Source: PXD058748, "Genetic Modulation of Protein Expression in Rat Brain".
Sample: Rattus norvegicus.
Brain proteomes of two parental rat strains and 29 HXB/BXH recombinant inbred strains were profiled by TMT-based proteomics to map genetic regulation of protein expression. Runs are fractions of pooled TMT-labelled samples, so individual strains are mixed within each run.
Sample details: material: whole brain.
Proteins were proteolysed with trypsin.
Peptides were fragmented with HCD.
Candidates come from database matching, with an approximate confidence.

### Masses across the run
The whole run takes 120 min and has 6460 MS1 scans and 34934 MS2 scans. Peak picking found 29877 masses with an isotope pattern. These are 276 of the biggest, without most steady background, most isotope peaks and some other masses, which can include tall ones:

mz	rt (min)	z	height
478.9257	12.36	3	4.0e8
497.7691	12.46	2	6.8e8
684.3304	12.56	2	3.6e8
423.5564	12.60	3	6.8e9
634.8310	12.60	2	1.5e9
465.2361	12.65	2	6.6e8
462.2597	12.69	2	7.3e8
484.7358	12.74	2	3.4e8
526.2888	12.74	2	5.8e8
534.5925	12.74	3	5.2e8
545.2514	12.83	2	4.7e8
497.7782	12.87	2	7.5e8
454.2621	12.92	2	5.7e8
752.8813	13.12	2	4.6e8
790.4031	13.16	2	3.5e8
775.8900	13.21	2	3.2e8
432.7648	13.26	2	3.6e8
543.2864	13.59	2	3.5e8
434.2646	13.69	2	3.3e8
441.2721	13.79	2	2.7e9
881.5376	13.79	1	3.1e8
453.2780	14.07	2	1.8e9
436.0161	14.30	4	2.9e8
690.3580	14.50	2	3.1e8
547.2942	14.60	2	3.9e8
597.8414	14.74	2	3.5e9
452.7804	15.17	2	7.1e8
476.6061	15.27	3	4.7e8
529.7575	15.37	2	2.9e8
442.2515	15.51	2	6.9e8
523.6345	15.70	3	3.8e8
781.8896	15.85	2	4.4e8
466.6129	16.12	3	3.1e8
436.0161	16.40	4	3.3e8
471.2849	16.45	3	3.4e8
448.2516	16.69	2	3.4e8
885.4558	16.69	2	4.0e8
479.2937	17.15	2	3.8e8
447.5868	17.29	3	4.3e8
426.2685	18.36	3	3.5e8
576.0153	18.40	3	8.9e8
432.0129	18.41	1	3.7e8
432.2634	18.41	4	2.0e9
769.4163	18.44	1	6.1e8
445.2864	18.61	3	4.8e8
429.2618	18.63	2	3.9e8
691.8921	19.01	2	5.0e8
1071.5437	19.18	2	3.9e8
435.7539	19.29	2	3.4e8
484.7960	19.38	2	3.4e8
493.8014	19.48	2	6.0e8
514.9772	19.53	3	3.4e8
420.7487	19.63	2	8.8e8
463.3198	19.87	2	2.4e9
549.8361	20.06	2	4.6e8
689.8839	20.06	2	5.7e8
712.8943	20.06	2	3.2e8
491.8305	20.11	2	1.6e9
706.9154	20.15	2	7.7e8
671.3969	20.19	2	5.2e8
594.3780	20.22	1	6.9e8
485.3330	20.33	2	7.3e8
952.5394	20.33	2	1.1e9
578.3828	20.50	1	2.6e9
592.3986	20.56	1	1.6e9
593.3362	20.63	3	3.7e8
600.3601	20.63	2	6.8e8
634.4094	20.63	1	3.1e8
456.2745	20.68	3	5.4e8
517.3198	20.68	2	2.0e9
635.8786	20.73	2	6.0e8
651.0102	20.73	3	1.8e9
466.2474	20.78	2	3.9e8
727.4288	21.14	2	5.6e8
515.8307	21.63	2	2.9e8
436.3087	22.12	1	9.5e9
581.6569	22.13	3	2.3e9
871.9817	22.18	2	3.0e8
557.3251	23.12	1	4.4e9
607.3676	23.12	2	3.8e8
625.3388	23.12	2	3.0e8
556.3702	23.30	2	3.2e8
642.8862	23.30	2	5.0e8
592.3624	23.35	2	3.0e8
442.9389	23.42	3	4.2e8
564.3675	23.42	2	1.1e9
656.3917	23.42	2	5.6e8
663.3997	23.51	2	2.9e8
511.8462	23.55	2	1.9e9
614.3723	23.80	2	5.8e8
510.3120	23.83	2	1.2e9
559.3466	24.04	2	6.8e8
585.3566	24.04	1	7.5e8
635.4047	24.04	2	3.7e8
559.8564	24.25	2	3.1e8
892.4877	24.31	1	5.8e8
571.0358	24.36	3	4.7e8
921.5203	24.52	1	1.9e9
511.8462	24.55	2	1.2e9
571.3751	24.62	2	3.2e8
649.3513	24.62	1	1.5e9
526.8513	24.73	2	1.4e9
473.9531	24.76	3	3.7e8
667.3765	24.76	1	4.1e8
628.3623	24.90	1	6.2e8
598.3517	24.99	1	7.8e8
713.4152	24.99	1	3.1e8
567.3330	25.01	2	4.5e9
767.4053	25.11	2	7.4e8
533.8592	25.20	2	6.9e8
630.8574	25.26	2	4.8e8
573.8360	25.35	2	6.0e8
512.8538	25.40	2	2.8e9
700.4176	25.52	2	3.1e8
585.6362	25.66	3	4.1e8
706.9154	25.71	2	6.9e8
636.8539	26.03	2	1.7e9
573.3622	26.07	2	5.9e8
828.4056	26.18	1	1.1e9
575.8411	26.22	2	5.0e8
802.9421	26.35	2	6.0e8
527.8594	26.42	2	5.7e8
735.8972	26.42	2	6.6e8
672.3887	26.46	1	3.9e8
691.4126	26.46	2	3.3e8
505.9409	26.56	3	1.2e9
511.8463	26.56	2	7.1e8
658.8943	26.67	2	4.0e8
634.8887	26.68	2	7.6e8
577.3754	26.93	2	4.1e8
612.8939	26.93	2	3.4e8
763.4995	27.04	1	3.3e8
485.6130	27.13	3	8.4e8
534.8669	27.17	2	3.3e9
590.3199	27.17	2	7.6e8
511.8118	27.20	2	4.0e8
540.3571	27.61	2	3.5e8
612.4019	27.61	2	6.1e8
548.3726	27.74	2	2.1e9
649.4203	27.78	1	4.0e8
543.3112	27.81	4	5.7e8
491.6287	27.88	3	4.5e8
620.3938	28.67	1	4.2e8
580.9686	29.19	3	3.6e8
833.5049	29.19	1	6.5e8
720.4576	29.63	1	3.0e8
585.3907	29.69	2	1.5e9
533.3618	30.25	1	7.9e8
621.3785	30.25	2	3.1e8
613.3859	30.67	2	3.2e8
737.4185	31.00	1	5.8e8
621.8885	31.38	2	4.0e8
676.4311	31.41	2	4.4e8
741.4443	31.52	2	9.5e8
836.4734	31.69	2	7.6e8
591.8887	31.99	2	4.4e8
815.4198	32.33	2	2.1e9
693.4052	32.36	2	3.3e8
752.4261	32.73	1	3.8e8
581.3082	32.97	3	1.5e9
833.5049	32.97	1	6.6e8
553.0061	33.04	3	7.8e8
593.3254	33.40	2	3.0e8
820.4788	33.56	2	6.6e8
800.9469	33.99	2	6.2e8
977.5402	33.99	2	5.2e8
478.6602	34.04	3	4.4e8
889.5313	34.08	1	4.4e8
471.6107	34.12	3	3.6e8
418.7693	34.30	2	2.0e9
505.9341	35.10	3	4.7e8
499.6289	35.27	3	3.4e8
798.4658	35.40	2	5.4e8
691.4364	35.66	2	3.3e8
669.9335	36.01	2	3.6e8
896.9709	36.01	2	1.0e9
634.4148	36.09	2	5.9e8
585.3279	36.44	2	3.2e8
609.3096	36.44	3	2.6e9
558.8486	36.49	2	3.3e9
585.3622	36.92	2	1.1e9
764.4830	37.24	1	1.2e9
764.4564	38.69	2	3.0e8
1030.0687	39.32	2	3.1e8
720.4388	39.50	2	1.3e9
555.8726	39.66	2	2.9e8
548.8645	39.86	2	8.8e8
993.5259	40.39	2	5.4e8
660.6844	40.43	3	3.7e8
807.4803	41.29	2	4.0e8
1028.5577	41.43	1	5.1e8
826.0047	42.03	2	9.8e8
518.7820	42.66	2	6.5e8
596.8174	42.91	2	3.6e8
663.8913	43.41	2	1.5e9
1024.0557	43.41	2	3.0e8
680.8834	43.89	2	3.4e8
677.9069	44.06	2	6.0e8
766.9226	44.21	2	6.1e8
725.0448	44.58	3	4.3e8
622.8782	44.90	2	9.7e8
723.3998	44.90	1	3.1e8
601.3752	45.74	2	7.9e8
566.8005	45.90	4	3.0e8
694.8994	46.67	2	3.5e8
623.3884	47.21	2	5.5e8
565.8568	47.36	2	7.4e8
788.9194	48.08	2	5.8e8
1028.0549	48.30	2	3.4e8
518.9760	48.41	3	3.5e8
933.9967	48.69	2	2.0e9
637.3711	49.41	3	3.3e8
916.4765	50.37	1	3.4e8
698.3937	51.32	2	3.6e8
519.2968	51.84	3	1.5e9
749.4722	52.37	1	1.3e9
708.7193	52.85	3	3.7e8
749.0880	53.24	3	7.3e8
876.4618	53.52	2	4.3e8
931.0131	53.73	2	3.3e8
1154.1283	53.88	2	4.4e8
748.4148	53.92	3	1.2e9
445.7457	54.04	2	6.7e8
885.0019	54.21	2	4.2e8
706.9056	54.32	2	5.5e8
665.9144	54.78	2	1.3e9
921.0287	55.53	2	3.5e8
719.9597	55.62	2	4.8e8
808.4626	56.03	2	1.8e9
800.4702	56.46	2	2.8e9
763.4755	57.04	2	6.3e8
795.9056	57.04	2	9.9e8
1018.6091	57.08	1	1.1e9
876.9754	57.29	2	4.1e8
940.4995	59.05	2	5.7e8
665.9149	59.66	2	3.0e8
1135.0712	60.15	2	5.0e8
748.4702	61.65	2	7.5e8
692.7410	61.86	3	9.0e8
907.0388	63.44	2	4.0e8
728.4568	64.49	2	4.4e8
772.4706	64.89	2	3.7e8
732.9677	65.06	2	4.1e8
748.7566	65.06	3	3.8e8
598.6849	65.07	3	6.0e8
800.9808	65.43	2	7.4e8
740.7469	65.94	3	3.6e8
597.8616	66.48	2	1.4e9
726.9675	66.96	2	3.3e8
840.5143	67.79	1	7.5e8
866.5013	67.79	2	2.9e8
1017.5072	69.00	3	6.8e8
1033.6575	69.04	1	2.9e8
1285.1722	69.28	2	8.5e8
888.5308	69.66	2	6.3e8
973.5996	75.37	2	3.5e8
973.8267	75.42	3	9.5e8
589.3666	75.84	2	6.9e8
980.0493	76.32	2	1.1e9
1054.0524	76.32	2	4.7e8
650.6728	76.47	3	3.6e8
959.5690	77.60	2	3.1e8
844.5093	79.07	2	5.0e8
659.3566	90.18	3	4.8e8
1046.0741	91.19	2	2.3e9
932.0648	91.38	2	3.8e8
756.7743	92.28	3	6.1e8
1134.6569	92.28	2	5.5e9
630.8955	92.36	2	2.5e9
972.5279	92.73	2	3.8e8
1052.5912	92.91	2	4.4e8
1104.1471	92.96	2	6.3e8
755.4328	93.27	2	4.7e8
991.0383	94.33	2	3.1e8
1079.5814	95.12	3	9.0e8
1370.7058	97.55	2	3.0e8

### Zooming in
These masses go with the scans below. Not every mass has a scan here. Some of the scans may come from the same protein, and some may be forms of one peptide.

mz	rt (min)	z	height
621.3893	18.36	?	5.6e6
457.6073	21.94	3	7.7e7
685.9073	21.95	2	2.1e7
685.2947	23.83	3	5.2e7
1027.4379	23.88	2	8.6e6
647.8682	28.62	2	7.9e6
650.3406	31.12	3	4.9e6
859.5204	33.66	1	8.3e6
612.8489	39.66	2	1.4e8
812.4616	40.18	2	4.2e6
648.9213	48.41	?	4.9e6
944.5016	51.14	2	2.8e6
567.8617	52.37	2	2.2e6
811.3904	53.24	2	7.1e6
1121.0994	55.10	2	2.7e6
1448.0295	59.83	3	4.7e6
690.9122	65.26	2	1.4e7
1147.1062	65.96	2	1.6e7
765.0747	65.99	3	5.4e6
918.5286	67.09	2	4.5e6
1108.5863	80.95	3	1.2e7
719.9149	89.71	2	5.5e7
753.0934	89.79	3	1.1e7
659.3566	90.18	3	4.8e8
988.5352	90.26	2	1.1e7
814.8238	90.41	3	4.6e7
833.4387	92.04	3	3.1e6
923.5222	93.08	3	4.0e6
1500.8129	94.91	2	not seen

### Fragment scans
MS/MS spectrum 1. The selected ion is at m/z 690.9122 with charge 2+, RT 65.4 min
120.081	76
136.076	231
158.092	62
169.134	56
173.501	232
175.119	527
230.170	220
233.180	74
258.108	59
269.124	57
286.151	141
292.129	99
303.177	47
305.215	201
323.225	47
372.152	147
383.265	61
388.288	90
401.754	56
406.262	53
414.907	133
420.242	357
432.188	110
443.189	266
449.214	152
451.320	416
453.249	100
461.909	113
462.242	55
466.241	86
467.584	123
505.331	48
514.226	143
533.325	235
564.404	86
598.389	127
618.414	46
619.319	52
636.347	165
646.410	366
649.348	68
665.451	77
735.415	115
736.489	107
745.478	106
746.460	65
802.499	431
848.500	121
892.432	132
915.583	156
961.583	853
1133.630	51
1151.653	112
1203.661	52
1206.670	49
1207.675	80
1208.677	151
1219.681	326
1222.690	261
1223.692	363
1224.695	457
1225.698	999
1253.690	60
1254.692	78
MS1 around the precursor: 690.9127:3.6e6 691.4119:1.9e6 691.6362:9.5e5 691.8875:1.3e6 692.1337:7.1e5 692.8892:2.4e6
Assignment: [TMTpro]-DLLVGIYQR
Probability: 0.99
Could also be: -
Matched peaks: 175.119 y1; 303.177 y2; 466.241 y3; 636.347 y5; 735.415 y6; 848.500 y7; 961.583 y8; 420.242 b1; 533.325 b2; 646.410 b3; 745.478 b4; 802.499 b5; 915.583 b6; 158.092 y1-NH3; 286.151 y2-NH3; 449.214 y3-NH3; 619.319 y5-NH3; 505.331 a2; 618.414 a3; 383.265 internal LLVG; 136.076 immonium Y; 305.215 intact tag

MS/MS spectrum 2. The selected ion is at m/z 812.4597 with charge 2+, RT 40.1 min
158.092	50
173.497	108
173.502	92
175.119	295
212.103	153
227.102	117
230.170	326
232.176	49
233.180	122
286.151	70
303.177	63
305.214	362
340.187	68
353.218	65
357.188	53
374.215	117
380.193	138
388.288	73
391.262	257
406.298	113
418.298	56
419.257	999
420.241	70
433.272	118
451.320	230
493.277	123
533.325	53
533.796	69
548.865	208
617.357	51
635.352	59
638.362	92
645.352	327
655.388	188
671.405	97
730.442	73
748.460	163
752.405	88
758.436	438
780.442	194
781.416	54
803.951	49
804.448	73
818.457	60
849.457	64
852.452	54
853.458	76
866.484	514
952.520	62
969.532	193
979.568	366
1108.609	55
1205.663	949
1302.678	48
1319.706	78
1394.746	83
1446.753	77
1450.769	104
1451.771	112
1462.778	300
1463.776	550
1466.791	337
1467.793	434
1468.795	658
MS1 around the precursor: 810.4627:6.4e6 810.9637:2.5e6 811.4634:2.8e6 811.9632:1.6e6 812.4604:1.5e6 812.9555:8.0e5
Assignment: [TMTpro]-NPELPNPAIAQR
Probability: 0.99
Could also be: -
Matched peaks: 175.119 y1; 303.177 y2; 374.215 y3; 655.388 y6; 866.484 y8; 979.568 y9; 1108.609 y10; 1205.663 y11; 419.257 b1; 645.352 b3; 758.436 b4; 969.532 b6; 158.092 y1-NH3; 286.151 y2-NH3; 357.188 y3-NH3; 638.362 y6-NH3; 752.405 y7-NH3; 849.457 y8-NH3; 391.262 a1; 617.357 a3; 730.442 a4; 803.951 precursor-NH3++; 212.103 internal PN; 227.102 internal PE; 340.187 internal PEL; 353.218 internal PAIA; 380.193 internal PNPA; 493.277 internal PNPAI; 305.214 intact tag; 804.448 precursor-NH3++ M+1

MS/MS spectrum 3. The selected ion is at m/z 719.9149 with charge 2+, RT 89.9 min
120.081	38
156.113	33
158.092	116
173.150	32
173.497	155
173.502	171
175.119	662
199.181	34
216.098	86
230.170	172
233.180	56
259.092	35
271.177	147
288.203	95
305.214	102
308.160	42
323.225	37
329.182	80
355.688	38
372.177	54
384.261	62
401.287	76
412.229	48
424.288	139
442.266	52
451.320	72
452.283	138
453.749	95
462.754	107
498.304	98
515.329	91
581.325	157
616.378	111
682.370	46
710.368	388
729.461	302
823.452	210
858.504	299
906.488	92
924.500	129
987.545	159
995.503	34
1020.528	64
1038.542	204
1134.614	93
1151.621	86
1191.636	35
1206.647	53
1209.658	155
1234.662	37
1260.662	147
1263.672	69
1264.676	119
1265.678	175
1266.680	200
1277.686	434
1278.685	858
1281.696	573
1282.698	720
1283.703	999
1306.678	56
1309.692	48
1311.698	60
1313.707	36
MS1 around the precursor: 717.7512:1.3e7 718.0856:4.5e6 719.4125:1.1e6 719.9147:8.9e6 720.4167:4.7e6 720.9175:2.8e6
Assignment: [TMTpro]-FEELTNLIR
Probability: 0.99
Could also be: -
Matched peaks: 175.119 y1; 288.203 y2; 401.287 y3; 515.329 y4; 616.378 y5; 729.461 y6; 858.504 y7; 987.545 y8; 452.283 b1; 581.325 b2; 710.368 b3; 823.452 b4; 924.500 b5; 1038.542 b6; 1151.621 b7; 158.092 y1-NH3; 271.177 y2-NH3; 384.261 y3-NH3; 498.304 y4-NH3; 906.488 b5-H2O; 1020.528 b6-H2O; 424.288 a1; 682.370 a3; 329.182 internal LTN; 372.177 internal EEL; 442.266 internal LTNL; 120.081 immonium F; 305.214 intact tag

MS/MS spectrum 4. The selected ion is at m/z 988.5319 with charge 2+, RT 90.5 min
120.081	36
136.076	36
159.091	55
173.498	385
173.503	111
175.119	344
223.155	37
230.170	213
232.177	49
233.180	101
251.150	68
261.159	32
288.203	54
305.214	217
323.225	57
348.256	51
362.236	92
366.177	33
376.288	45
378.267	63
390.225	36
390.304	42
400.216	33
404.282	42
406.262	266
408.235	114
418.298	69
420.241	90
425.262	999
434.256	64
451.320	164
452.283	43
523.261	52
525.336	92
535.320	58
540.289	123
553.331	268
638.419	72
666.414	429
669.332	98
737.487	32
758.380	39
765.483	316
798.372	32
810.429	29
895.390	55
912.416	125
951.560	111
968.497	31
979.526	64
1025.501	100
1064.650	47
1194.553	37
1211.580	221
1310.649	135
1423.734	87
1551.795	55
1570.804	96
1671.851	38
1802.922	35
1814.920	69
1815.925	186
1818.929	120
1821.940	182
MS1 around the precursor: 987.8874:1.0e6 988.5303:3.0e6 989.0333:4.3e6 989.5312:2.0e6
Assignment: [TMTpro]-TFLVWINEEDHLR
Probability: 0.99
Could also be: -
Matched peaks: 175.119 y1; 288.203 y2; 425.262 y3; 540.289 y4; 669.332 y5; 798.372 y6; 912.416 y7; 1025.501 y8; 1211.580 y9; 1310.649 y10; 1423.734 y11; 1570.804 y12; 406.262 b1; 553.331 b2; 666.414 b3; 765.483 b4; 951.560 b5; 1064.650 b6; 1551.795 b10; 408.235 y3-NH3; 523.261 y4-NH3; 895.390 y7-NH3; 1194.553 y9-NH3; 535.320 b2-H2O; 378.267 a1; 525.336 a2; 638.419 a3; 737.487 a4; 979.526 precursor-H2O++; 223.155 internal HL-CO; 251.150 internal HL; 261.159 internal FL; 366.177 internal DHL; 120.081 immonium F; 159.091 immonium W; 305.214 intact tag

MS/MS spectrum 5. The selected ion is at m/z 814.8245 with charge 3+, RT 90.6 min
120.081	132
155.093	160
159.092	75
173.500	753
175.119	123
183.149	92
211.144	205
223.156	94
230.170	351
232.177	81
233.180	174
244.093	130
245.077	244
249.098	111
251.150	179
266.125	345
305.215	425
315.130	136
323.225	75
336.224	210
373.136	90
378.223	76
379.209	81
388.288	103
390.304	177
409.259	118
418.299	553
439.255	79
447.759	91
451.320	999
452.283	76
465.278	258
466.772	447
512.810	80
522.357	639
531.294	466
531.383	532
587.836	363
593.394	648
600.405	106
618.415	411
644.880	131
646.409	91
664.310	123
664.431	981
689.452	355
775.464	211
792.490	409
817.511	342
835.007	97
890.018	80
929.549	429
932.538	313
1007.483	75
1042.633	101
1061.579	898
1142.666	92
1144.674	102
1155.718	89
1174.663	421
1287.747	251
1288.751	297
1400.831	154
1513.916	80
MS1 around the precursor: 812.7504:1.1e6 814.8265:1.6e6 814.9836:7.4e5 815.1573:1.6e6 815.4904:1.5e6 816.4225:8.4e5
Assignment: [TMTpro]-LLSAQDEILLLHQAAAK[TMTpro]
Probability: 0.99
Could also be: -
Matched peaks: 451.320 y1; 522.357 y2; 593.394 y3; 664.431 y4; 792.490 y5; 929.549 y6; 465.278 y6++; 1042.633 y7; 1155.718 y8; 418.299 b1; 531.383 b2; 618.415 b3; 689.452 b4; 817.511 b5; 932.538 b6; 1061.579 b7; 1174.663 b8; 1287.747 b9; 1400.831 b10; 1513.916 b11; 890.018 b13++; 775.464 y5-NH3; 600.405 b3-H2O; 390.304 a1; 223.156 internal LH-CO; 244.093 internal QD; 245.077 internal DE; 251.150 internal LH; 266.125 internal HQ; 315.130 internal AQD; 373.136 internal QDE; 379.209 internal LHQ; 305.215 intact tag; 1288.751 b9 M+1

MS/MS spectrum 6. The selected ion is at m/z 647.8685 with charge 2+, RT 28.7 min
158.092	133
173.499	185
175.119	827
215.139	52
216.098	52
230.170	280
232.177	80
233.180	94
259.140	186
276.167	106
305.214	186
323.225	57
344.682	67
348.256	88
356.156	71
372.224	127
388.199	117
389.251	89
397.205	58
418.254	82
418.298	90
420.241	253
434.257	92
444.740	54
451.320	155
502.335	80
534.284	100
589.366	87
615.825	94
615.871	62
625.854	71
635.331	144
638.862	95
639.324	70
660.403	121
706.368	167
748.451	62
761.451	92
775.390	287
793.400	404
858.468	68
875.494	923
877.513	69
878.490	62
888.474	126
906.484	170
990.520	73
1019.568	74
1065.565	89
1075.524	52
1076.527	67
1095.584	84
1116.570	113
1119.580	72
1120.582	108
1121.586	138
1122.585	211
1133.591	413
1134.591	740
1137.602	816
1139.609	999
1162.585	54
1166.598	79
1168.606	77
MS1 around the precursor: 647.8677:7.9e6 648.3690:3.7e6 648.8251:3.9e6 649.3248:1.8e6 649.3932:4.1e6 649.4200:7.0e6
Assignment: [TMTpro]-DNTASILTR
Probability: 0.99
Could also be: -
Matched peaks: 175.119 y1; 276.167 y2; 389.251 y3; 502.335 y4; 589.366 y5; 660.403 y6; 761.451 y7; 875.494 y8; 420.241 b1; 534.284 b2; 635.331 b3; 706.368 b4; 793.400 b5; 906.484 b6; 1019.568 b7; 158.092 y1-NH3; 259.140 y2-NH3; 372.224 y3-NH3; 858.468 y8-NH3; 775.390 b5-H2O; 888.474 b6-H2O; 878.490 a6; 638.862 precursor-H2O++; 215.139 internal LT; 216.098 internal NT; 305.214 intact tag

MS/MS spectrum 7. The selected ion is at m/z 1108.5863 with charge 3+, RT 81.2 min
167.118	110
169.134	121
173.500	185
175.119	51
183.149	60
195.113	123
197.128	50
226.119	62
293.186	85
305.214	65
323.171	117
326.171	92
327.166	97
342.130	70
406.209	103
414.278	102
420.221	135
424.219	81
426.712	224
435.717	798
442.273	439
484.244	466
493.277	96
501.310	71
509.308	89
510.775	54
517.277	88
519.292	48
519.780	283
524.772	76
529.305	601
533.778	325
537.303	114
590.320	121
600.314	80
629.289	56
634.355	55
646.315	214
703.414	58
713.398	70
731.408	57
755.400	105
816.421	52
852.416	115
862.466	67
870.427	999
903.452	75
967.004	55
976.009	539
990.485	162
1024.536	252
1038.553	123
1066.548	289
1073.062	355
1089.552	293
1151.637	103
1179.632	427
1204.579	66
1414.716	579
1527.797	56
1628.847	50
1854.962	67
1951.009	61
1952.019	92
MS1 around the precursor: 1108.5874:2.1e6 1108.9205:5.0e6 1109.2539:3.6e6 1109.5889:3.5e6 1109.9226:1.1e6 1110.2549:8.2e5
Assignment: [TMTpro]-HSPEDPVLPPPPQTLPLDVSSGLPESGTR
Probability: 0.99
Could also be: -
Matched peaks: 175.119 y1; 420.221 y4; 646.315 y6; 816.421 y8; 903.452 y9; 990.485 y10; 1089.552 y11; 1204.579 y12; 1414.716 y14; 1527.797 y15; 1628.847 y16; 1951.009 y19; 976.009 y19++; 1024.536 y20++; 1073.062 y21++; 442.273 b1; 529.305 b2; 755.400 b4; 870.427 b5; 435.717 b5++; 484.244 b6++; 1066.548 b7; 533.778 b7++; 1179.632 b8; 590.320 b8++; 629.289 y6-NH3; 967.004 y19-H2O++; 852.416 b5-H2O; 426.712 b5-H2O++; 524.772 b7-H2O++; 414.278 a1; 501.310 a2; 1038.553 a7; 1151.637 a8; 167.118 internal PP-CO; 169.134 internal PV-CO; 195.113 internal PP; 197.128 internal PV; 226.119 internal PQ; 323.171 internal PPQ; 326.171 internal PLD; 327.166 internal PQT; 342.130 internal PED; 424.219 internal PPQT; 517.277 internal PPPPQ; 537.303 internal PPQTL; 634.355 internal PPPQTL; 305.214 intact tag; 1952.019 y19 M+1

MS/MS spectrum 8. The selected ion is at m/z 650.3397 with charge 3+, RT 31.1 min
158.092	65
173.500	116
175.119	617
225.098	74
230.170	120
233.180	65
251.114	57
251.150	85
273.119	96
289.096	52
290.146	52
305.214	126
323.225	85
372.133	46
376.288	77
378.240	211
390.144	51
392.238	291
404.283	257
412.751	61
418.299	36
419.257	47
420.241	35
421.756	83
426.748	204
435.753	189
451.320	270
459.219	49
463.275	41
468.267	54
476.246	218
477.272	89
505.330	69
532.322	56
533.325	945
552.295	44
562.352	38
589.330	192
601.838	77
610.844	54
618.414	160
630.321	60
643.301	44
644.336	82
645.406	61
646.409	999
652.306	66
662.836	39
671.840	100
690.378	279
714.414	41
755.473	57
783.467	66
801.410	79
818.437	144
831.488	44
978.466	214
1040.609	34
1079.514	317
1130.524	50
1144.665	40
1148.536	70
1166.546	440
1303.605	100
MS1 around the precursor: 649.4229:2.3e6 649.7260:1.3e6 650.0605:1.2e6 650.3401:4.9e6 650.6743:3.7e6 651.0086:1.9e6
Assignment: [TMTpro]-VELHSTC[Carbamidomethyl]QTISVDR
Probability: 0.99
Could also be: -
Matched peaks: 175.119 y1; 290.146 y2; 476.246 y4; 589.330 y5; 690.378 y6; 818.437 y7; 978.466 y8; 1079.514 y9; 1166.546 y10; 1303.605 y11; 652.306 y11++; 404.283 b1; 533.325 b2; 646.409 b3; 783.467 b4; 392.238 b4++; 435.753 b5++; 630.321 b8++; 158.092 y1-NH3; 273.119 y2-NH3; 459.219 y4-NH3; 801.410 y7-NH3; 1148.536 y10-H2O; 643.301 y11-H2O++; 426.748 b5-H2O++; 477.272 b6-H2O++; 671.840 b9-H2O++; 376.288 a1; 505.330 a2; 618.414 a3; 755.473 a4; 644.336 precursor-H2O+++; 225.098 internal HS; 251.150 internal LH; 289.096 internal C[Carbamidomethyl]Q; 372.133 internal TC[Carbamidomethyl]Q-H2O; 390.144 internal TC[Carbamidomethyl]Q; 305.214 intact tag

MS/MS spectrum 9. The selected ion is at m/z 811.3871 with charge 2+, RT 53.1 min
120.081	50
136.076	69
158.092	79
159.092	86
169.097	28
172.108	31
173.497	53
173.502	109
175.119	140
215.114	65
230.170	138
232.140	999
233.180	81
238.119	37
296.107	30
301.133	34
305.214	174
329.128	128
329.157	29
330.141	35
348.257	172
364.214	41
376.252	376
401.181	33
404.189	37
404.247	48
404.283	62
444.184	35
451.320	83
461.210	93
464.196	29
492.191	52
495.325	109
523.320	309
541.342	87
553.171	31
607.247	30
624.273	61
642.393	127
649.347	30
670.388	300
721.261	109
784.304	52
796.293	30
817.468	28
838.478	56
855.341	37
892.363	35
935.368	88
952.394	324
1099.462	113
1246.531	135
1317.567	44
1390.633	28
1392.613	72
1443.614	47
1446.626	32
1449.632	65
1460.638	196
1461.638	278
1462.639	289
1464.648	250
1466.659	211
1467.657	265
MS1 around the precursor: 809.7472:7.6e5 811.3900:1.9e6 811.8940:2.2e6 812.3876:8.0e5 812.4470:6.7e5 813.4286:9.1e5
Assignment: [TMTpro]-AFFPAC[Carbamidomethyl]YGGDGR
Probability: 0.99
Could also be: -
Matched peaks: 175.119 y1; 232.140 y2; 404.189 y4; 461.210 y5; 624.273 y6; 784.304 y7; 855.341 y8; 952.394 y9; 1099.462 y10; 1246.531 y11; 376.252 b1; 523.320 b2; 670.388 b3; 838.478 b5; 1390.633 b10; 158.092 y1-NH3; 215.114 y2-NH3; 329.157 y3-H2O; 330.141 y3-NH3; 444.184 y5-NH3; 607.247 y6-NH3; 935.368 y9-NH3; 348.257 a1; 495.325 a2; 642.393 a3; 169.097 internal PA; 329.128 internal PAC[Carbamidomethyl]; 492.191 internal PAC[Carbamidomethyl]Y; 120.081 immonium F; 136.076 immonium Y; 305.214 intact tag

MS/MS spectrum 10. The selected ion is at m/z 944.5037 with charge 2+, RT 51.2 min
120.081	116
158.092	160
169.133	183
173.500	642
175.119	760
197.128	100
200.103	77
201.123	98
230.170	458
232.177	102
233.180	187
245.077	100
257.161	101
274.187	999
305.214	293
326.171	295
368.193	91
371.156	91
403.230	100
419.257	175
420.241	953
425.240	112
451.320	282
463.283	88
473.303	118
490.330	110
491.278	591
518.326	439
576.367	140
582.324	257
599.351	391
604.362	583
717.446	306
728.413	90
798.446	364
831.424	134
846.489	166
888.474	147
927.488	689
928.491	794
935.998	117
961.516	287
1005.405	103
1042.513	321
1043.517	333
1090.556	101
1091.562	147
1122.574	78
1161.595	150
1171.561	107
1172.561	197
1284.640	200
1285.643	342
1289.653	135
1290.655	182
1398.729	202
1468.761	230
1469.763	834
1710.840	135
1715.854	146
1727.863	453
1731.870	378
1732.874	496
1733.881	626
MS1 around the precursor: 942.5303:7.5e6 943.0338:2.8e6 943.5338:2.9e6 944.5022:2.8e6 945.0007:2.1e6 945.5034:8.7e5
Assignment: [TMTpro]-DALLEDEAQPVEVR
Probability: 0.99
Could also be: -
Matched peaks: 175.119 y1; 274.187 y2; 403.230 y3; 599.351 y5; 798.446 y7; 927.488 y8; 1042.513 y9; 1171.561 y10; 1284.640 y11; 1468.761 y13; 420.241 b1; 491.278 b2; 604.362 b3; 717.446 b4; 846.489 b5; 961.516 b6; 1090.556 b7; 1161.595 b8; 1289.653 b9; 158.092 y1-NH3; 257.161 y2-NH3; 582.324 y5-NH3; 463.283 a2; 576.367 a3; 169.133 internal PV-CO; 197.128 internal PV; 200.103 internal AQ; 245.077 internal ED; 326.171 internal PVE; 425.240 internal PVEV; 305.214 intact tag; 928.491 y8 M+1; 1043.517 y9 M+1; 1290.655 b9 M+1

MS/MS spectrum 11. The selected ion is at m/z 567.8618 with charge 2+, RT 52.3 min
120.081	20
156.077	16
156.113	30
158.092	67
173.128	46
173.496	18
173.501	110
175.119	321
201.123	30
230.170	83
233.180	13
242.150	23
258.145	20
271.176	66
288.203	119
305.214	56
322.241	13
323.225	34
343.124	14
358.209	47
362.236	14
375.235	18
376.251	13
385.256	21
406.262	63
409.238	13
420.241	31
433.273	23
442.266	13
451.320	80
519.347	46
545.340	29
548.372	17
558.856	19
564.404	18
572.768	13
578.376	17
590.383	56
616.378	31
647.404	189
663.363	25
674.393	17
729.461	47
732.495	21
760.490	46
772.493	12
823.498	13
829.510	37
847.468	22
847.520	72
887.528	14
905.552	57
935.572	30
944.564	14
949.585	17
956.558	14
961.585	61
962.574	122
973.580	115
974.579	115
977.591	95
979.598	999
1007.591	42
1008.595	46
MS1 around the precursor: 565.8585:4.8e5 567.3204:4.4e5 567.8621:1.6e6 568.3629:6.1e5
Assignment: [TMTpro]-TLQLSLR
Probability: 0.80
Could also be: other, probability 0.20
Matched peaks: 175.119 y1; 288.203 y2; 375.235 y3; 616.378 y5; 729.461 y6; 406.262 b1; 519.347 b2; 647.404 b3; 760.490 b4; 847.520 b5; 158.092 y1-NH3; 271.176 y2-NH3; 358.209 y3-NH3; 829.510 b5-H2O; 732.495 a4; 558.856 precursor-H2O++; 442.266 internal LQLS; 305.214 intact tag

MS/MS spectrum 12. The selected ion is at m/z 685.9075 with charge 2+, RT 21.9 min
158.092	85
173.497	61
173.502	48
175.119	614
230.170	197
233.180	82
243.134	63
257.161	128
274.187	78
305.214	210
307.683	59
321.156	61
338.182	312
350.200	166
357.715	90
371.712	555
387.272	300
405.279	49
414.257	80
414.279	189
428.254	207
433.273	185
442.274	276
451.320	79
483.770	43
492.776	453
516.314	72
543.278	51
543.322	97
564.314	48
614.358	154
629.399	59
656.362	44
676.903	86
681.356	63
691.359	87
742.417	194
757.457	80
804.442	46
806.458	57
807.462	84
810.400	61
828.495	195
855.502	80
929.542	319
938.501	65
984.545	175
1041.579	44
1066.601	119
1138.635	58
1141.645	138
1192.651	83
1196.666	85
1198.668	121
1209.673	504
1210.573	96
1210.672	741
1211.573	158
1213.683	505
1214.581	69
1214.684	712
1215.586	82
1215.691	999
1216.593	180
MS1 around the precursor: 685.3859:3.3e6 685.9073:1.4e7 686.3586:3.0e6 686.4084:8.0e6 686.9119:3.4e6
Assignment: [TMTpro]-HTAQIEIVR
Probability: 0.99
Could also be: -
Matched peaks: 175.119 y1; 274.187 y2; 387.272 y3; 516.314 y4; 629.399 y5; 757.457 y6; 828.495 y7; 929.542 y8; 442.274 b1; 543.322 b2; 614.358 b3; 742.417 b4; 371.712 b4++; 855.502 b5; 428.254 b5++; 984.545 b6; 492.776 b6++; 158.092 y1-NH3; 257.161 y2-NH3; 483.770 b6-H2O++; 414.279 a1; 676.903 precursor-H2O++; 305.214 intact tag

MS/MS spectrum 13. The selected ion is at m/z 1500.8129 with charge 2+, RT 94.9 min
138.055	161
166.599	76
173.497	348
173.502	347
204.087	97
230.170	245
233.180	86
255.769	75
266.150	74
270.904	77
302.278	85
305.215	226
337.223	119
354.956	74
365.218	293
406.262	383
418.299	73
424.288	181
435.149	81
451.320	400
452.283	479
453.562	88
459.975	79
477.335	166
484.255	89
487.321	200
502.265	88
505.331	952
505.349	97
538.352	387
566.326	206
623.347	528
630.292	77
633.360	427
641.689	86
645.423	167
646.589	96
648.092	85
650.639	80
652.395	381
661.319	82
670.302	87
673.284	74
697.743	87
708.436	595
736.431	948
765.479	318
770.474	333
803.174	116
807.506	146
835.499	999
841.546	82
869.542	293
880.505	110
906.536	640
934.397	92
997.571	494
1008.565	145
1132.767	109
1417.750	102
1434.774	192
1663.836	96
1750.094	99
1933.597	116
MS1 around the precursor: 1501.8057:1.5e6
Assignment: [TMTpro]-FNGIVAPSTIFDPSELQDLNSK[TMTpro]
Probability: 0.99
Could also be: -
Matched peaks: 451.320 y1; 538.352 y2; 652.395 y3; 765.479 y4; 880.505 y5; 1008.565 y6; 1434.774 y10; 452.283 b1; 566.326 b2; 623.347 b3; 736.431 b4; 835.499 b5; 906.536 b6; 1417.750 y10-NH3; 424.288 a1; 708.436 a4; 807.506 a5; 661.319 internal PSTIFD; 670.302 internal PSELQD; 305.215 intact tag

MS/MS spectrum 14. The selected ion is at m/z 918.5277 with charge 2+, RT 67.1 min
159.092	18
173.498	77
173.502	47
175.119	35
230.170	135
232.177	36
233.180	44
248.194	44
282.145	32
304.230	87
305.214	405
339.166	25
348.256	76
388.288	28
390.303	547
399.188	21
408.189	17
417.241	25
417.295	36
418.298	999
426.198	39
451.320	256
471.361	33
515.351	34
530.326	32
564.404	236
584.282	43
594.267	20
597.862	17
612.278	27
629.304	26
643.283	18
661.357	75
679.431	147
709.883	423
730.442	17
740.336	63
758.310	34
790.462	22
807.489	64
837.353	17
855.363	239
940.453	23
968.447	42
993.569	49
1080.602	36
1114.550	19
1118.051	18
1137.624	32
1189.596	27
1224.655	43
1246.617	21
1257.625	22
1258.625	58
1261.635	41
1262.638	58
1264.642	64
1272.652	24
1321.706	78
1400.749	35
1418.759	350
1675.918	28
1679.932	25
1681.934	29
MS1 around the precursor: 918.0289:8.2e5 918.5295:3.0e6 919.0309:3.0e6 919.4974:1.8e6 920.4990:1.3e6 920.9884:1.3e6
Assignment: [TMTpro]-LPPSGSWQDLK[TMTpro]
Probability: 0.99
Could also be: -
Matched peaks: 451.320 y1; 564.404 y2; 679.431 y3; 807.489 y4; 993.569 y5; 1080.602 y6; 1137.624 y7; 1224.655 y8; 1321.706 y9; 661.357 y9++; 1418.759 y10; 709.883 y10++; 418.298 b1; 515.351 b2; 1272.652 b9; 790.462 y4-NH3; 1400.749 y10-H2O; 390.303 a1; 282.145 internal PPS; 339.166 internal PPSG; 426.198 internal PPSGS; 612.278 internal PPSGSW; 643.283 internal PSGSWQ; 159.092 immonium W; 305.214 intact tag

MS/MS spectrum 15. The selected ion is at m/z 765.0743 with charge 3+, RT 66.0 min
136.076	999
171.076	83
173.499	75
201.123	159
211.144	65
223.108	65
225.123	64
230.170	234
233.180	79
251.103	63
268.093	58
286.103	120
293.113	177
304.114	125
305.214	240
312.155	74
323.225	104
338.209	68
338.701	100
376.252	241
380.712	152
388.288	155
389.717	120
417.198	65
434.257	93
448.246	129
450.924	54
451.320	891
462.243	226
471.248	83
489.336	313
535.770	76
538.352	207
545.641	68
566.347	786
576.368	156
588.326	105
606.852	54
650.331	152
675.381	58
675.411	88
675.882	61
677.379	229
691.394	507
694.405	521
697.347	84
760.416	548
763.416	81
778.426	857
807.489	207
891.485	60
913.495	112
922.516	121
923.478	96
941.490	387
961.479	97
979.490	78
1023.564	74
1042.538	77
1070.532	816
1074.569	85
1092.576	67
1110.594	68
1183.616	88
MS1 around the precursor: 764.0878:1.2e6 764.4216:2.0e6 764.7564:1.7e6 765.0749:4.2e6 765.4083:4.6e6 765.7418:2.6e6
Assignment: [TMTpro]-ALSDSYELSTDLQDK[TMTpro]
Probability: 0.99
Could also be: -
Matched peaks: 451.320 y1; 566.347 y2; 694.405 y3; 807.489 y4; 922.516 y5; 1023.564 y6; 1110.594 y7; 376.252 b1; 489.336 b2; 576.368 b3; 691.394 b4; 778.426 b5; 941.490 b6; 1070.532 b7; 1183.616 b8; 677.379 y3-NH3; 338.701 y3-H2O++; 1092.576 y7-H2O; 760.416 b5-H2O; 923.478 b6-H2O; 913.495 a6; 1042.538 a7; 201.123 internal LS; 223.108 internal SY-CO; 251.103 internal SY; 286.103 internal STD-H2O; 293.113 internal YE; 304.114 internal STD; 417.198 internal LSTD; 136.076 immonium Y; 305.214 intact tag

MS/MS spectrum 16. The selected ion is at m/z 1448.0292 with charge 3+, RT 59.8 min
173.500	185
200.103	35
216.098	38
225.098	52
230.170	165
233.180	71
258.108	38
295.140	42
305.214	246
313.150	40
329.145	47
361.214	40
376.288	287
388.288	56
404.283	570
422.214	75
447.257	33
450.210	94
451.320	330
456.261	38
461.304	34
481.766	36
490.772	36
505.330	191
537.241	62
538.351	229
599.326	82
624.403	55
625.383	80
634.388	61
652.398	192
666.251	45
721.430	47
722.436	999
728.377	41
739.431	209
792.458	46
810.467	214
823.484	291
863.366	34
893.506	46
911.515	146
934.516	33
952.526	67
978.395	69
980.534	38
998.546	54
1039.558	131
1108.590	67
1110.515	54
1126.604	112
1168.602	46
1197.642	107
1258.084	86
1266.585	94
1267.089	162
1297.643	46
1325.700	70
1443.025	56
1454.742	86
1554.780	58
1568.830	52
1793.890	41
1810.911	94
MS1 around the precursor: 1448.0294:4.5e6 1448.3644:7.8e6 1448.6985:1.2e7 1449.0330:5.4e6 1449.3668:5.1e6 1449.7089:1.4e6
Assignment: [TMTpro]-VTFSATSQAQELQDPSQHSYYDSGLEESETPSSK[TMTpro]
Probability: 0.99
Could also be: -
Matched peaks: 451.320 y1; 538.351 y2; 625.383 y3; 722.436 y4; 823.484 y5; 952.526 y6; 1039.558 y7; 1168.602 y8; 1297.643 y9; 1554.780 y12; 1110.515 y17++; 1266.585 y20++; 404.283 b1; 505.330 b2; 652.398 b3; 739.431 b4; 810.467 b5; 911.515 b6; 998.546 b7; 1126.604 b8; 1197.642 b9; 1325.700 b10; 1454.742 b11; 1810.911 b14; 934.516 y6-H2O; 1258.084 y20-NH3++; 634.388 b3-H2O; 792.458 b5-H2O; 893.506 b6-H2O; 980.534 b7-H2O; 1108.590 b8-H2O; 1793.890 b14-NH3; 376.288 a1; 624.403 a3; 200.103 internal QA; 216.098 internal SQ; 225.098 internal HS; 258.108 internal QE; 295.140 internal PSQ-H2O; 313.150 internal PSQ; 329.145 internal AQE; 450.210 internal PSQH; 537.241 internal PSQHS; 305.214 intact tag; 1267.089 y20++ M+1

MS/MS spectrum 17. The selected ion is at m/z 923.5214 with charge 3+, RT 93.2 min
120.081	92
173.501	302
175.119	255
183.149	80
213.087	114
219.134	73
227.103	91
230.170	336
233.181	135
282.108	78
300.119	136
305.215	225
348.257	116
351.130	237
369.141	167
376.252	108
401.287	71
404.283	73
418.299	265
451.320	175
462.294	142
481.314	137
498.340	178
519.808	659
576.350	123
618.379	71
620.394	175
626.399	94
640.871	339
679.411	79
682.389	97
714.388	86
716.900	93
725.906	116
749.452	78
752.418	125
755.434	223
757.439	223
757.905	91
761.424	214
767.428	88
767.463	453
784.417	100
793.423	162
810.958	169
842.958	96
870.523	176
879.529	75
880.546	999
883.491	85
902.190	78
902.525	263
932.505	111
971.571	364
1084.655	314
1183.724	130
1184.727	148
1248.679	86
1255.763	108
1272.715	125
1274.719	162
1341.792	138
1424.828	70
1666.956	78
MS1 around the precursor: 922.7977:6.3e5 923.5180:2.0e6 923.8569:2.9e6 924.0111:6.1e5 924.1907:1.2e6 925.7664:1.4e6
Assignment: [TMTpro]-AK[TMTpro]DDLEM[Oxidation]SAVITIMQPILR
Probability: 0.99
Could also be: -
Matched peaks: 175.119 y1; 401.287 y3; 498.340 y4; 626.399 y5; 757.439 y6; 870.523 y7; 971.571 y8; 1084.655 y9; 1183.724 y10; 1341.792 y12; 376.252 b1; 462.294 b3++; 519.808 b4++; 576.350 b5++; 640.871 b6++; 714.388 b7++; 757.905 b8++; 793.423 b9++; 842.958 b10++; 481.314 y4-NH3; 1424.828 y13-CH4SO; 1666.956 y15-CH4SO; 784.417 b9-H2O++; 348.257 a1; 902.190 precursor-CH4SO+++; 305.215 intact tag; 1184.727 y10 M+1

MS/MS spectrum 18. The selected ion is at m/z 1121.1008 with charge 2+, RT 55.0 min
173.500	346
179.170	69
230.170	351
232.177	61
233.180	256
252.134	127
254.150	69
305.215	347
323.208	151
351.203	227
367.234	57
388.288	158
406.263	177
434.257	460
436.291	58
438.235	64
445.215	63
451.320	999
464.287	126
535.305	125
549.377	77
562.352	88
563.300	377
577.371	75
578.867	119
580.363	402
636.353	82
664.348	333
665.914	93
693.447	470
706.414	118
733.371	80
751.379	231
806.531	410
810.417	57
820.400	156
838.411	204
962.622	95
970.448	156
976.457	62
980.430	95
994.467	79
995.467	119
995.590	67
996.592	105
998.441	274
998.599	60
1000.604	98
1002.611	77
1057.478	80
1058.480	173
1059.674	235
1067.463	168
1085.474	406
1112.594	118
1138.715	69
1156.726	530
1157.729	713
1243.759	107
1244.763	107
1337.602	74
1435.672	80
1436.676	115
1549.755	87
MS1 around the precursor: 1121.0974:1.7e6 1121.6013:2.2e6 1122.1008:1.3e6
Assignment: [TMTpro]-EETSSC[Carbamidomethyl]SPPGVLLEK[TMTpro]
Probability: 0.99
Could also be: -
Matched peaks: 451.320 y1; 580.363 y2; 693.447 y3; 806.531 y4; 962.622 y6; 1059.674 y7; 1156.726 y8; 578.867 y8++; 1243.759 y9; 434.257 b1; 563.300 b2; 664.348 b3; 751.379 b4; 838.411 b5; 998.441 b6; 1085.474 b7; 1435.672 b11; 562.352 y2-H2O; 1138.715 y8-H2O; 733.371 b4-H2O; 820.400 b5-H2O; 980.430 b6-H2O; 1067.463 b7-H2O; 406.263 a1; 535.305 a2; 636.353 a3; 810.417 a5; 970.448 a6; 1057.478 a7; 1112.594 precursor-NH3++; 252.134 internal PPG; 254.150 internal PGV; 351.203 internal PPGV; 367.234 internal PGVL; 464.287 internal PPGVL; 577.371 internal PPGVLL; 305.215 intact tag; 1157.729 y8 M+1; 1244.763 y9 M+1; 1436.676 b11 M+1

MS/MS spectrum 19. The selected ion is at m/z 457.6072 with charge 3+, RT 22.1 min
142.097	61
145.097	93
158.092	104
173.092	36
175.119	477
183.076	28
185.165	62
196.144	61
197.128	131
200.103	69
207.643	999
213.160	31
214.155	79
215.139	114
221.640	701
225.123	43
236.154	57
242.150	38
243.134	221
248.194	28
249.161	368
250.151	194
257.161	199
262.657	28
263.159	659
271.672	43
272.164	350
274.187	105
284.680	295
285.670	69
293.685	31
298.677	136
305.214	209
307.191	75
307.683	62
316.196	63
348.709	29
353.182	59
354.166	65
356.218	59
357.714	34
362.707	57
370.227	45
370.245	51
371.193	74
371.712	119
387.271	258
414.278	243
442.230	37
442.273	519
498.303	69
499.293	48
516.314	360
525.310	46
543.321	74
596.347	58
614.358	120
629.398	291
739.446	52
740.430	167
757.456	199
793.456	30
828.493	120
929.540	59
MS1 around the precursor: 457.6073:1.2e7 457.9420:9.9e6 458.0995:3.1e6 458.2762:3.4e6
The same neutral mass as scan 12, at another charge and at about the same time. Recurring here: scan 12's y1, y2, y3, y4, y5, y6, y7 and y8.
Assignment: [TMTpro]-HTAQIEIVR
Probability: 0.99
Could also be: -
Matched peaks: 175.119 y1; 274.187 y2; 387.271 y3; 516.314 y4; 629.398 y5; 757.456 y6; 828.493 y7; 929.540 y8; 442.273 b1; 221.640 b1++; 543.321 b2; 272.164 b2++; 614.358 b3; 307.683 b3++; 371.712 b4++; 158.092 y1-NH3; 257.161 y2-NH3; 370.245 y3-NH3; 498.303 y4-H2O; 499.293 y4-NH3; 739.446 y6-H2O; 740.430 y6-NH3; 370.227 y6-H2O++; 525.310 b2-H2O; 263.159 b2-H2O++; 596.347 b3-H2O; 298.677 b3-H2O++; 362.707 b4-H2O++; 414.278 a1; 145.097 internal TA-CO; 173.092 internal TA; 185.165 internal IV-CO; 200.103 internal AQ; 213.160 internal IV; 214.155 internal QI-CO; 215.139 internal IE-CO; 225.123 internal IE-H2O; 242.150 internal QI; 243.134 internal IE; 353.182 internal QIE-H2O; 356.218 internal IEI; 371.193 internal QIE; 442.230 internal AQIE; 305.214 intact tag

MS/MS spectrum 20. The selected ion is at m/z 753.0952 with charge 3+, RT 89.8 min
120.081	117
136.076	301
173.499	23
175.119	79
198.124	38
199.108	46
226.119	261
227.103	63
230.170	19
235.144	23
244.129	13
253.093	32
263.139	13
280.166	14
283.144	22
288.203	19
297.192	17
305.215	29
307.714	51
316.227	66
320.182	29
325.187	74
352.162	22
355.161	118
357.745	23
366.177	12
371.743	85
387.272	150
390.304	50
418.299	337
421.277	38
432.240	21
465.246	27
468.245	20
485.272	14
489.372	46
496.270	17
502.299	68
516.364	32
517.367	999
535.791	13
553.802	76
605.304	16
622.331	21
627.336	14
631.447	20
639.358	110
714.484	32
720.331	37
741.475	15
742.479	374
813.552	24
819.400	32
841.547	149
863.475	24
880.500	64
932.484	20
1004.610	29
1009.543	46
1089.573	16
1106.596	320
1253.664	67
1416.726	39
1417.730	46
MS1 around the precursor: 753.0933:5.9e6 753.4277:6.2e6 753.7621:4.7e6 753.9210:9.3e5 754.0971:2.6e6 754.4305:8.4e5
Assignment: [TMTpro]-LVPQVYFPEQIHDVIR
Probability: 0.99
Could also be: -
Matched peaks: 175.119 y1; 288.203 y2; 387.272 y3; 502.299 y4; 639.358 y5; 320.182 y5++; 880.500 y7; 1009.543 y8; 1106.596 y9; 553.802 y9++; 1253.664 y10; 627.336 y10++; 1416.726 y11; 418.299 b1; 517.367 b2; 742.479 b4; 841.547 b5; 1004.610 b6; 485.272 y4-NH3; 622.331 y5-NH3; 863.475 y7-NH3; 432.240 y7-NH3++; 496.270 y8-H2O++; 1089.573 y9-NH3; 390.304 a1; 489.372 a2; 714.484 a4; 813.552 a5; 198.124 internal PQ-CO; 199.108 internal PE-CO; 226.119 internal PQ; 227.103 internal PE; 235.144 internal VY-CO; 253.093 internal HD; 263.139 internal VY; 325.187 internal VPQ; 352.162 internal HDV; 355.161 internal PEQ; 366.177 internal IHD; 465.246 internal IHDV; 468.245 internal PEQI; 605.304 internal PEQIH; 720.331 internal PEQIHD; 120.081 immonium F; 136.076 immonium Y; 305.215 intact tag; 1417.730 y11 M+1

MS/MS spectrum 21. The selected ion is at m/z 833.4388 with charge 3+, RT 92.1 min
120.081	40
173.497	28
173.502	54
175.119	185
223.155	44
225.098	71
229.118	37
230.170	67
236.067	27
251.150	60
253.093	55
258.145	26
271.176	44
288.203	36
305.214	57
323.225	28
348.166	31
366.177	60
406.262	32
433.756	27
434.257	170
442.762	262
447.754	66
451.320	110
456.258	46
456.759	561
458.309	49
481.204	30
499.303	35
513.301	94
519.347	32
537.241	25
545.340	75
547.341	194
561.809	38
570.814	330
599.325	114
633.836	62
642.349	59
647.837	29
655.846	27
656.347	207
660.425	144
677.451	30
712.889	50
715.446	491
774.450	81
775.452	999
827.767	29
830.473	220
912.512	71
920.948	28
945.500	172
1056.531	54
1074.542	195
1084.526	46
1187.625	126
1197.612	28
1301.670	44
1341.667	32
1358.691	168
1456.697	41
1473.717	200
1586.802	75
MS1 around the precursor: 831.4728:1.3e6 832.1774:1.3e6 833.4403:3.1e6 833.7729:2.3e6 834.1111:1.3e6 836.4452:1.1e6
Assignment: [TMTpro]-EILDHLDGNLEDDGLSGLLR
Probability: 0.99
Could also be: -
Matched peaks: 175.119 y1; 288.203 y2; 458.309 y4; 545.340 y5; 715.446 y7; 830.473 y8; 945.500 y9; 1074.542 y10; 1187.625 y11; 1301.670 y12; 1358.691 y13; 1473.717 y14; 1586.802 y15; 434.257 b1; 547.341 b2; 660.425 b3; 775.452 b4; 912.512 b5; 456.759 b5++; 513.301 b6++; 570.814 b7++; 599.325 b8++; 656.347 b9++; 712.889 b10++; 920.948 b14++; 271.176 y2-NH3; 1056.531 y10-H2O; 1341.667 y13-NH3; 1456.697 y14-NH3; 447.754 b5-H2O++; 561.809 b7-H2O++; 647.837 b9-NH3++; 406.262 a1; 519.347 a2; 827.767 precursor-NH3+++; 223.155 internal HL-CO; 225.098 internal DH-CO; 229.118 internal LD; 251.150 internal HL; 253.093 internal DH; 258.145 internal GLS; 366.177 internal LDH; 481.204 internal DHLD; 305.214 intact tag

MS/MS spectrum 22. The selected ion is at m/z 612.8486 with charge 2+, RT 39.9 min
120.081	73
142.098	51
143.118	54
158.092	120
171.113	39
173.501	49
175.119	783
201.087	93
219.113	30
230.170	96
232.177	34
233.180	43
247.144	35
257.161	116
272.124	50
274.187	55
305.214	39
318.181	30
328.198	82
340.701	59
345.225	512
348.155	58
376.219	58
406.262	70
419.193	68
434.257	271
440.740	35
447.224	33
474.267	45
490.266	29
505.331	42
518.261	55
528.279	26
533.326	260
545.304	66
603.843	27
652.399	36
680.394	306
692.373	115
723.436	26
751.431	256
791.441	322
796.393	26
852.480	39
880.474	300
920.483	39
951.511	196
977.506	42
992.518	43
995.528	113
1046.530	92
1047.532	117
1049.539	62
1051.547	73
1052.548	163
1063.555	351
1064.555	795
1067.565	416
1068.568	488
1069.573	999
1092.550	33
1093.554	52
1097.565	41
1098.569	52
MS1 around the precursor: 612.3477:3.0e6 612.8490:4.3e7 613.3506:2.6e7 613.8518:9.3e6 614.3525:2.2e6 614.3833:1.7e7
Assignment: [TMTpro]-EVFAEAVR
Probability: 0.99
Could also be: -
Matched peaks: 175.119 y1; 274.187 y2; 345.225 y3; 474.267 y4; 545.304 y5; 692.373 y6; 791.441 y7; 434.257 b1; 533.326 b2; 680.394 b3; 751.431 b4; 880.474 b5; 951.511 b6; 158.092 y1-NH3; 257.161 y2-NH3; 328.198 y3-NH3; 528.279 y5-NH3; 406.262 a1; 505.331 a2; 652.399 a3; 723.436 a4; 852.480 a5; 603.843 precursor-H2O++; 143.118 internal AV-CO; 171.113 internal AV; 201.087 internal AE; 219.113 internal FA; 247.144 internal VF; 272.124 internal AEA; 318.181 internal VFA; 348.155 internal FAE; 419.193 internal FAEA; 447.224 internal VFAE; 120.081 immonium F; 305.214 intact tag

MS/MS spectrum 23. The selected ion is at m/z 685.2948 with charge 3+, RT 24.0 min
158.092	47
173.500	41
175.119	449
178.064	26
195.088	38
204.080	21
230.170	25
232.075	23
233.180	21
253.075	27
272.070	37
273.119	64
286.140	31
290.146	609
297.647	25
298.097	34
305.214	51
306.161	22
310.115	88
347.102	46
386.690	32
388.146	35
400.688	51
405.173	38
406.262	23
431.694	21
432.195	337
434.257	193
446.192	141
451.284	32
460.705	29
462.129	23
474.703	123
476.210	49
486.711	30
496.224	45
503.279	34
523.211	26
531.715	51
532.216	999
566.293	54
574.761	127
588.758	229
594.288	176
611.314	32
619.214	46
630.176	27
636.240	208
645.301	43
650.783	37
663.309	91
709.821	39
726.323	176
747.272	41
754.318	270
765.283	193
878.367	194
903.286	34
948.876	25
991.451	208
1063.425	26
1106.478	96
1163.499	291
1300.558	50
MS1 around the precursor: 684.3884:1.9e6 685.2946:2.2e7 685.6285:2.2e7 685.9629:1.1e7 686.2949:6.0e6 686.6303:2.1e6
Assignment: [TMTpro]-EC[Carbamidomethyl]C[Carbamidomethyl]HGDLLEC[Carbamidomethyl]ADDR
Probability: 0.99
Could also be: -
Matched peaks: 175.119 y1; 290.146 y2; 405.173 y3; 476.210 y4; 636.240 y5; 765.283 y6; 878.367 y7; 991.451 y8; 496.224 y8++; 1106.478 y9; 1163.499 y10; 1300.558 y11; 650.783 y11++; 434.257 b1; 594.288 b2; 754.318 b3; 446.192 b4++; 474.703 b5++; 1063.425 b6; 532.216 b6++; 588.758 b7++; 645.301 b8++; 709.821 b9++; 158.092 y1-NH3; 273.119 y2-NH3; 388.146 y3-NH3; 619.214 y5-NH3; 310.115 y5-NH3++; 747.272 y6-H2O; 523.211 b6-H2O++; 406.262 a1; 566.293 a2; 726.323 a3; 195.088 internal HG; 204.080 internal C[Carbamidomethyl]A-CO; 232.075 internal C[Carbamidomethyl]A; 286.140 internal GDL; 298.097 internal C[Carbamidomethyl]H; 347.102 internal C[Carbamidomethyl]AD; 462.129 internal C[Carbamidomethyl]ADD; 305.214 intact tag

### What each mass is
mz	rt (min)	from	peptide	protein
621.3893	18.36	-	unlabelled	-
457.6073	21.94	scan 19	[TMTpro]-HTAQIEIVR	Itpr1 (or a close relative)
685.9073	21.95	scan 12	[TMTpro]-HTAQIEIVR	Itpr1 (or a close relative)
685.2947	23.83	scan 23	[TMTpro]-EC[Carbamidomethyl]C[Carbamidomethyl]HGDLLEC[Carbamidomethyl]ADDR	Alb
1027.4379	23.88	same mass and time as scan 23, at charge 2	[TMTpro]-EC[Carbamidomethyl]C[Carbamidomethyl]HGDLLEC[Carbamidomethyl]ADDR	Alb
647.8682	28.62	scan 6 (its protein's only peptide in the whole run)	[TMTpro]-DNTASILTR	Cdh7 (rests on one peptide)
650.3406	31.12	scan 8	[TMTpro]-VELHSTC[Carbamidomethyl]QTISVDR	Supt5h
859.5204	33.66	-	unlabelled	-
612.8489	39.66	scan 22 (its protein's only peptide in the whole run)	[TMTpro]-EVFAEAVR	Rhog (rests on one peptide)
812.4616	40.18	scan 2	[TMTpro]-NPELPNPAIAQR	Smarca1
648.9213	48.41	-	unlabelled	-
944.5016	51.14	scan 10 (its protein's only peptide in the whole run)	[TMTpro]-DALLEDEAQPVEVR	Ssh1 (rests on one peptide)
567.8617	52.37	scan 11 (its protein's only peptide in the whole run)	[TMTpro]-TLQLSLR (uncertain)	RT1-T24-4, if the peptide is right (rests on one peptide)
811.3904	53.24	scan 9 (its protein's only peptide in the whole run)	[TMTpro]-AFFPAC[Carbamidomethyl]YGGDGR	Slc32a1 (rests on one peptide)
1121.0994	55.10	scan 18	[TMTpro]-EETSSC[Carbamidomethyl]SPPGVLLEK[TMTpro]	Arhgap39
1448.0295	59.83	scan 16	[TMTpro]-VTFSATSQAQELQDPSQHSYYDSGLEESETPSSK[TMTpro]	Pcdh1
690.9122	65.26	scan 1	[TMTpro]-DLLVGIYQR	Iqsec2
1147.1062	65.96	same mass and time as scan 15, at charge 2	[TMTpro]-ALSDSYELSTDLQDK[TMTpro]	Iqsec2
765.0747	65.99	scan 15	[TMTpro]-ALSDSYELSTDLQDK[TMTpro]	Iqsec2
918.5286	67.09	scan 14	[TMTpro]-LPPSGSWQDLK[TMTpro]	Srsf1
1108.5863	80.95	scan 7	[TMTpro]-HSPEDPVLPPPPQTLPLDVSSGLPESGTR	Inpp5j
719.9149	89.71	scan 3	[TMTpro]-FEELTNLIR	Eif3c
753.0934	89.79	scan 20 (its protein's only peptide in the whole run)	[TMTpro]-LVPQVYFPEQIHDVIR	Nceh1 (rests on one peptide)
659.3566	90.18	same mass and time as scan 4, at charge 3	[TMTpro]-TFLVWINEEDHLR	Ckb
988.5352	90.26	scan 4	[TMTpro]-TFLVWINEEDHLR	Ckb
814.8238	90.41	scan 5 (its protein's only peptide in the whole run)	[TMTpro]-LLSAQDEILLLHQAAAK[TMTpro]	Slmap (rests on one peptide)
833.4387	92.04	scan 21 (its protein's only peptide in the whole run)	[TMTpro]-EILDHLDGNLEDDGLSGLLR	Usp34 (rests on one peptide)
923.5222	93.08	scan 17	[TMTpro]-AK[TMTpro]DDLEM[Oxidation]SAVITIMQPILR	Itpr1
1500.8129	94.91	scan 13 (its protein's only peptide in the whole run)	[TMTpro]-FNGIVAPSTIFDPSELQDLNSK[TMTpro]	Slc22a5 (rests on one peptide)

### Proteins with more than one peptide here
- Scans 1 and 15: 2 peptides of IQ motif and Sec7 domain ArfGEF 2 (Iqsec2, A0A8I6GKX8). These scans cover residues 318-332 and 927-935 of its 1488 residues.
- Scans 12, 17 and 19: 2 peptides of Inositol 1,4,5-trisphosphate-gated calcium channel ITPR1 (Itpr1, P29994). These scans cover residues 1953-1971 and 2192-2200 of its 2750 residues. 1 of the peptides could also come from a close relative.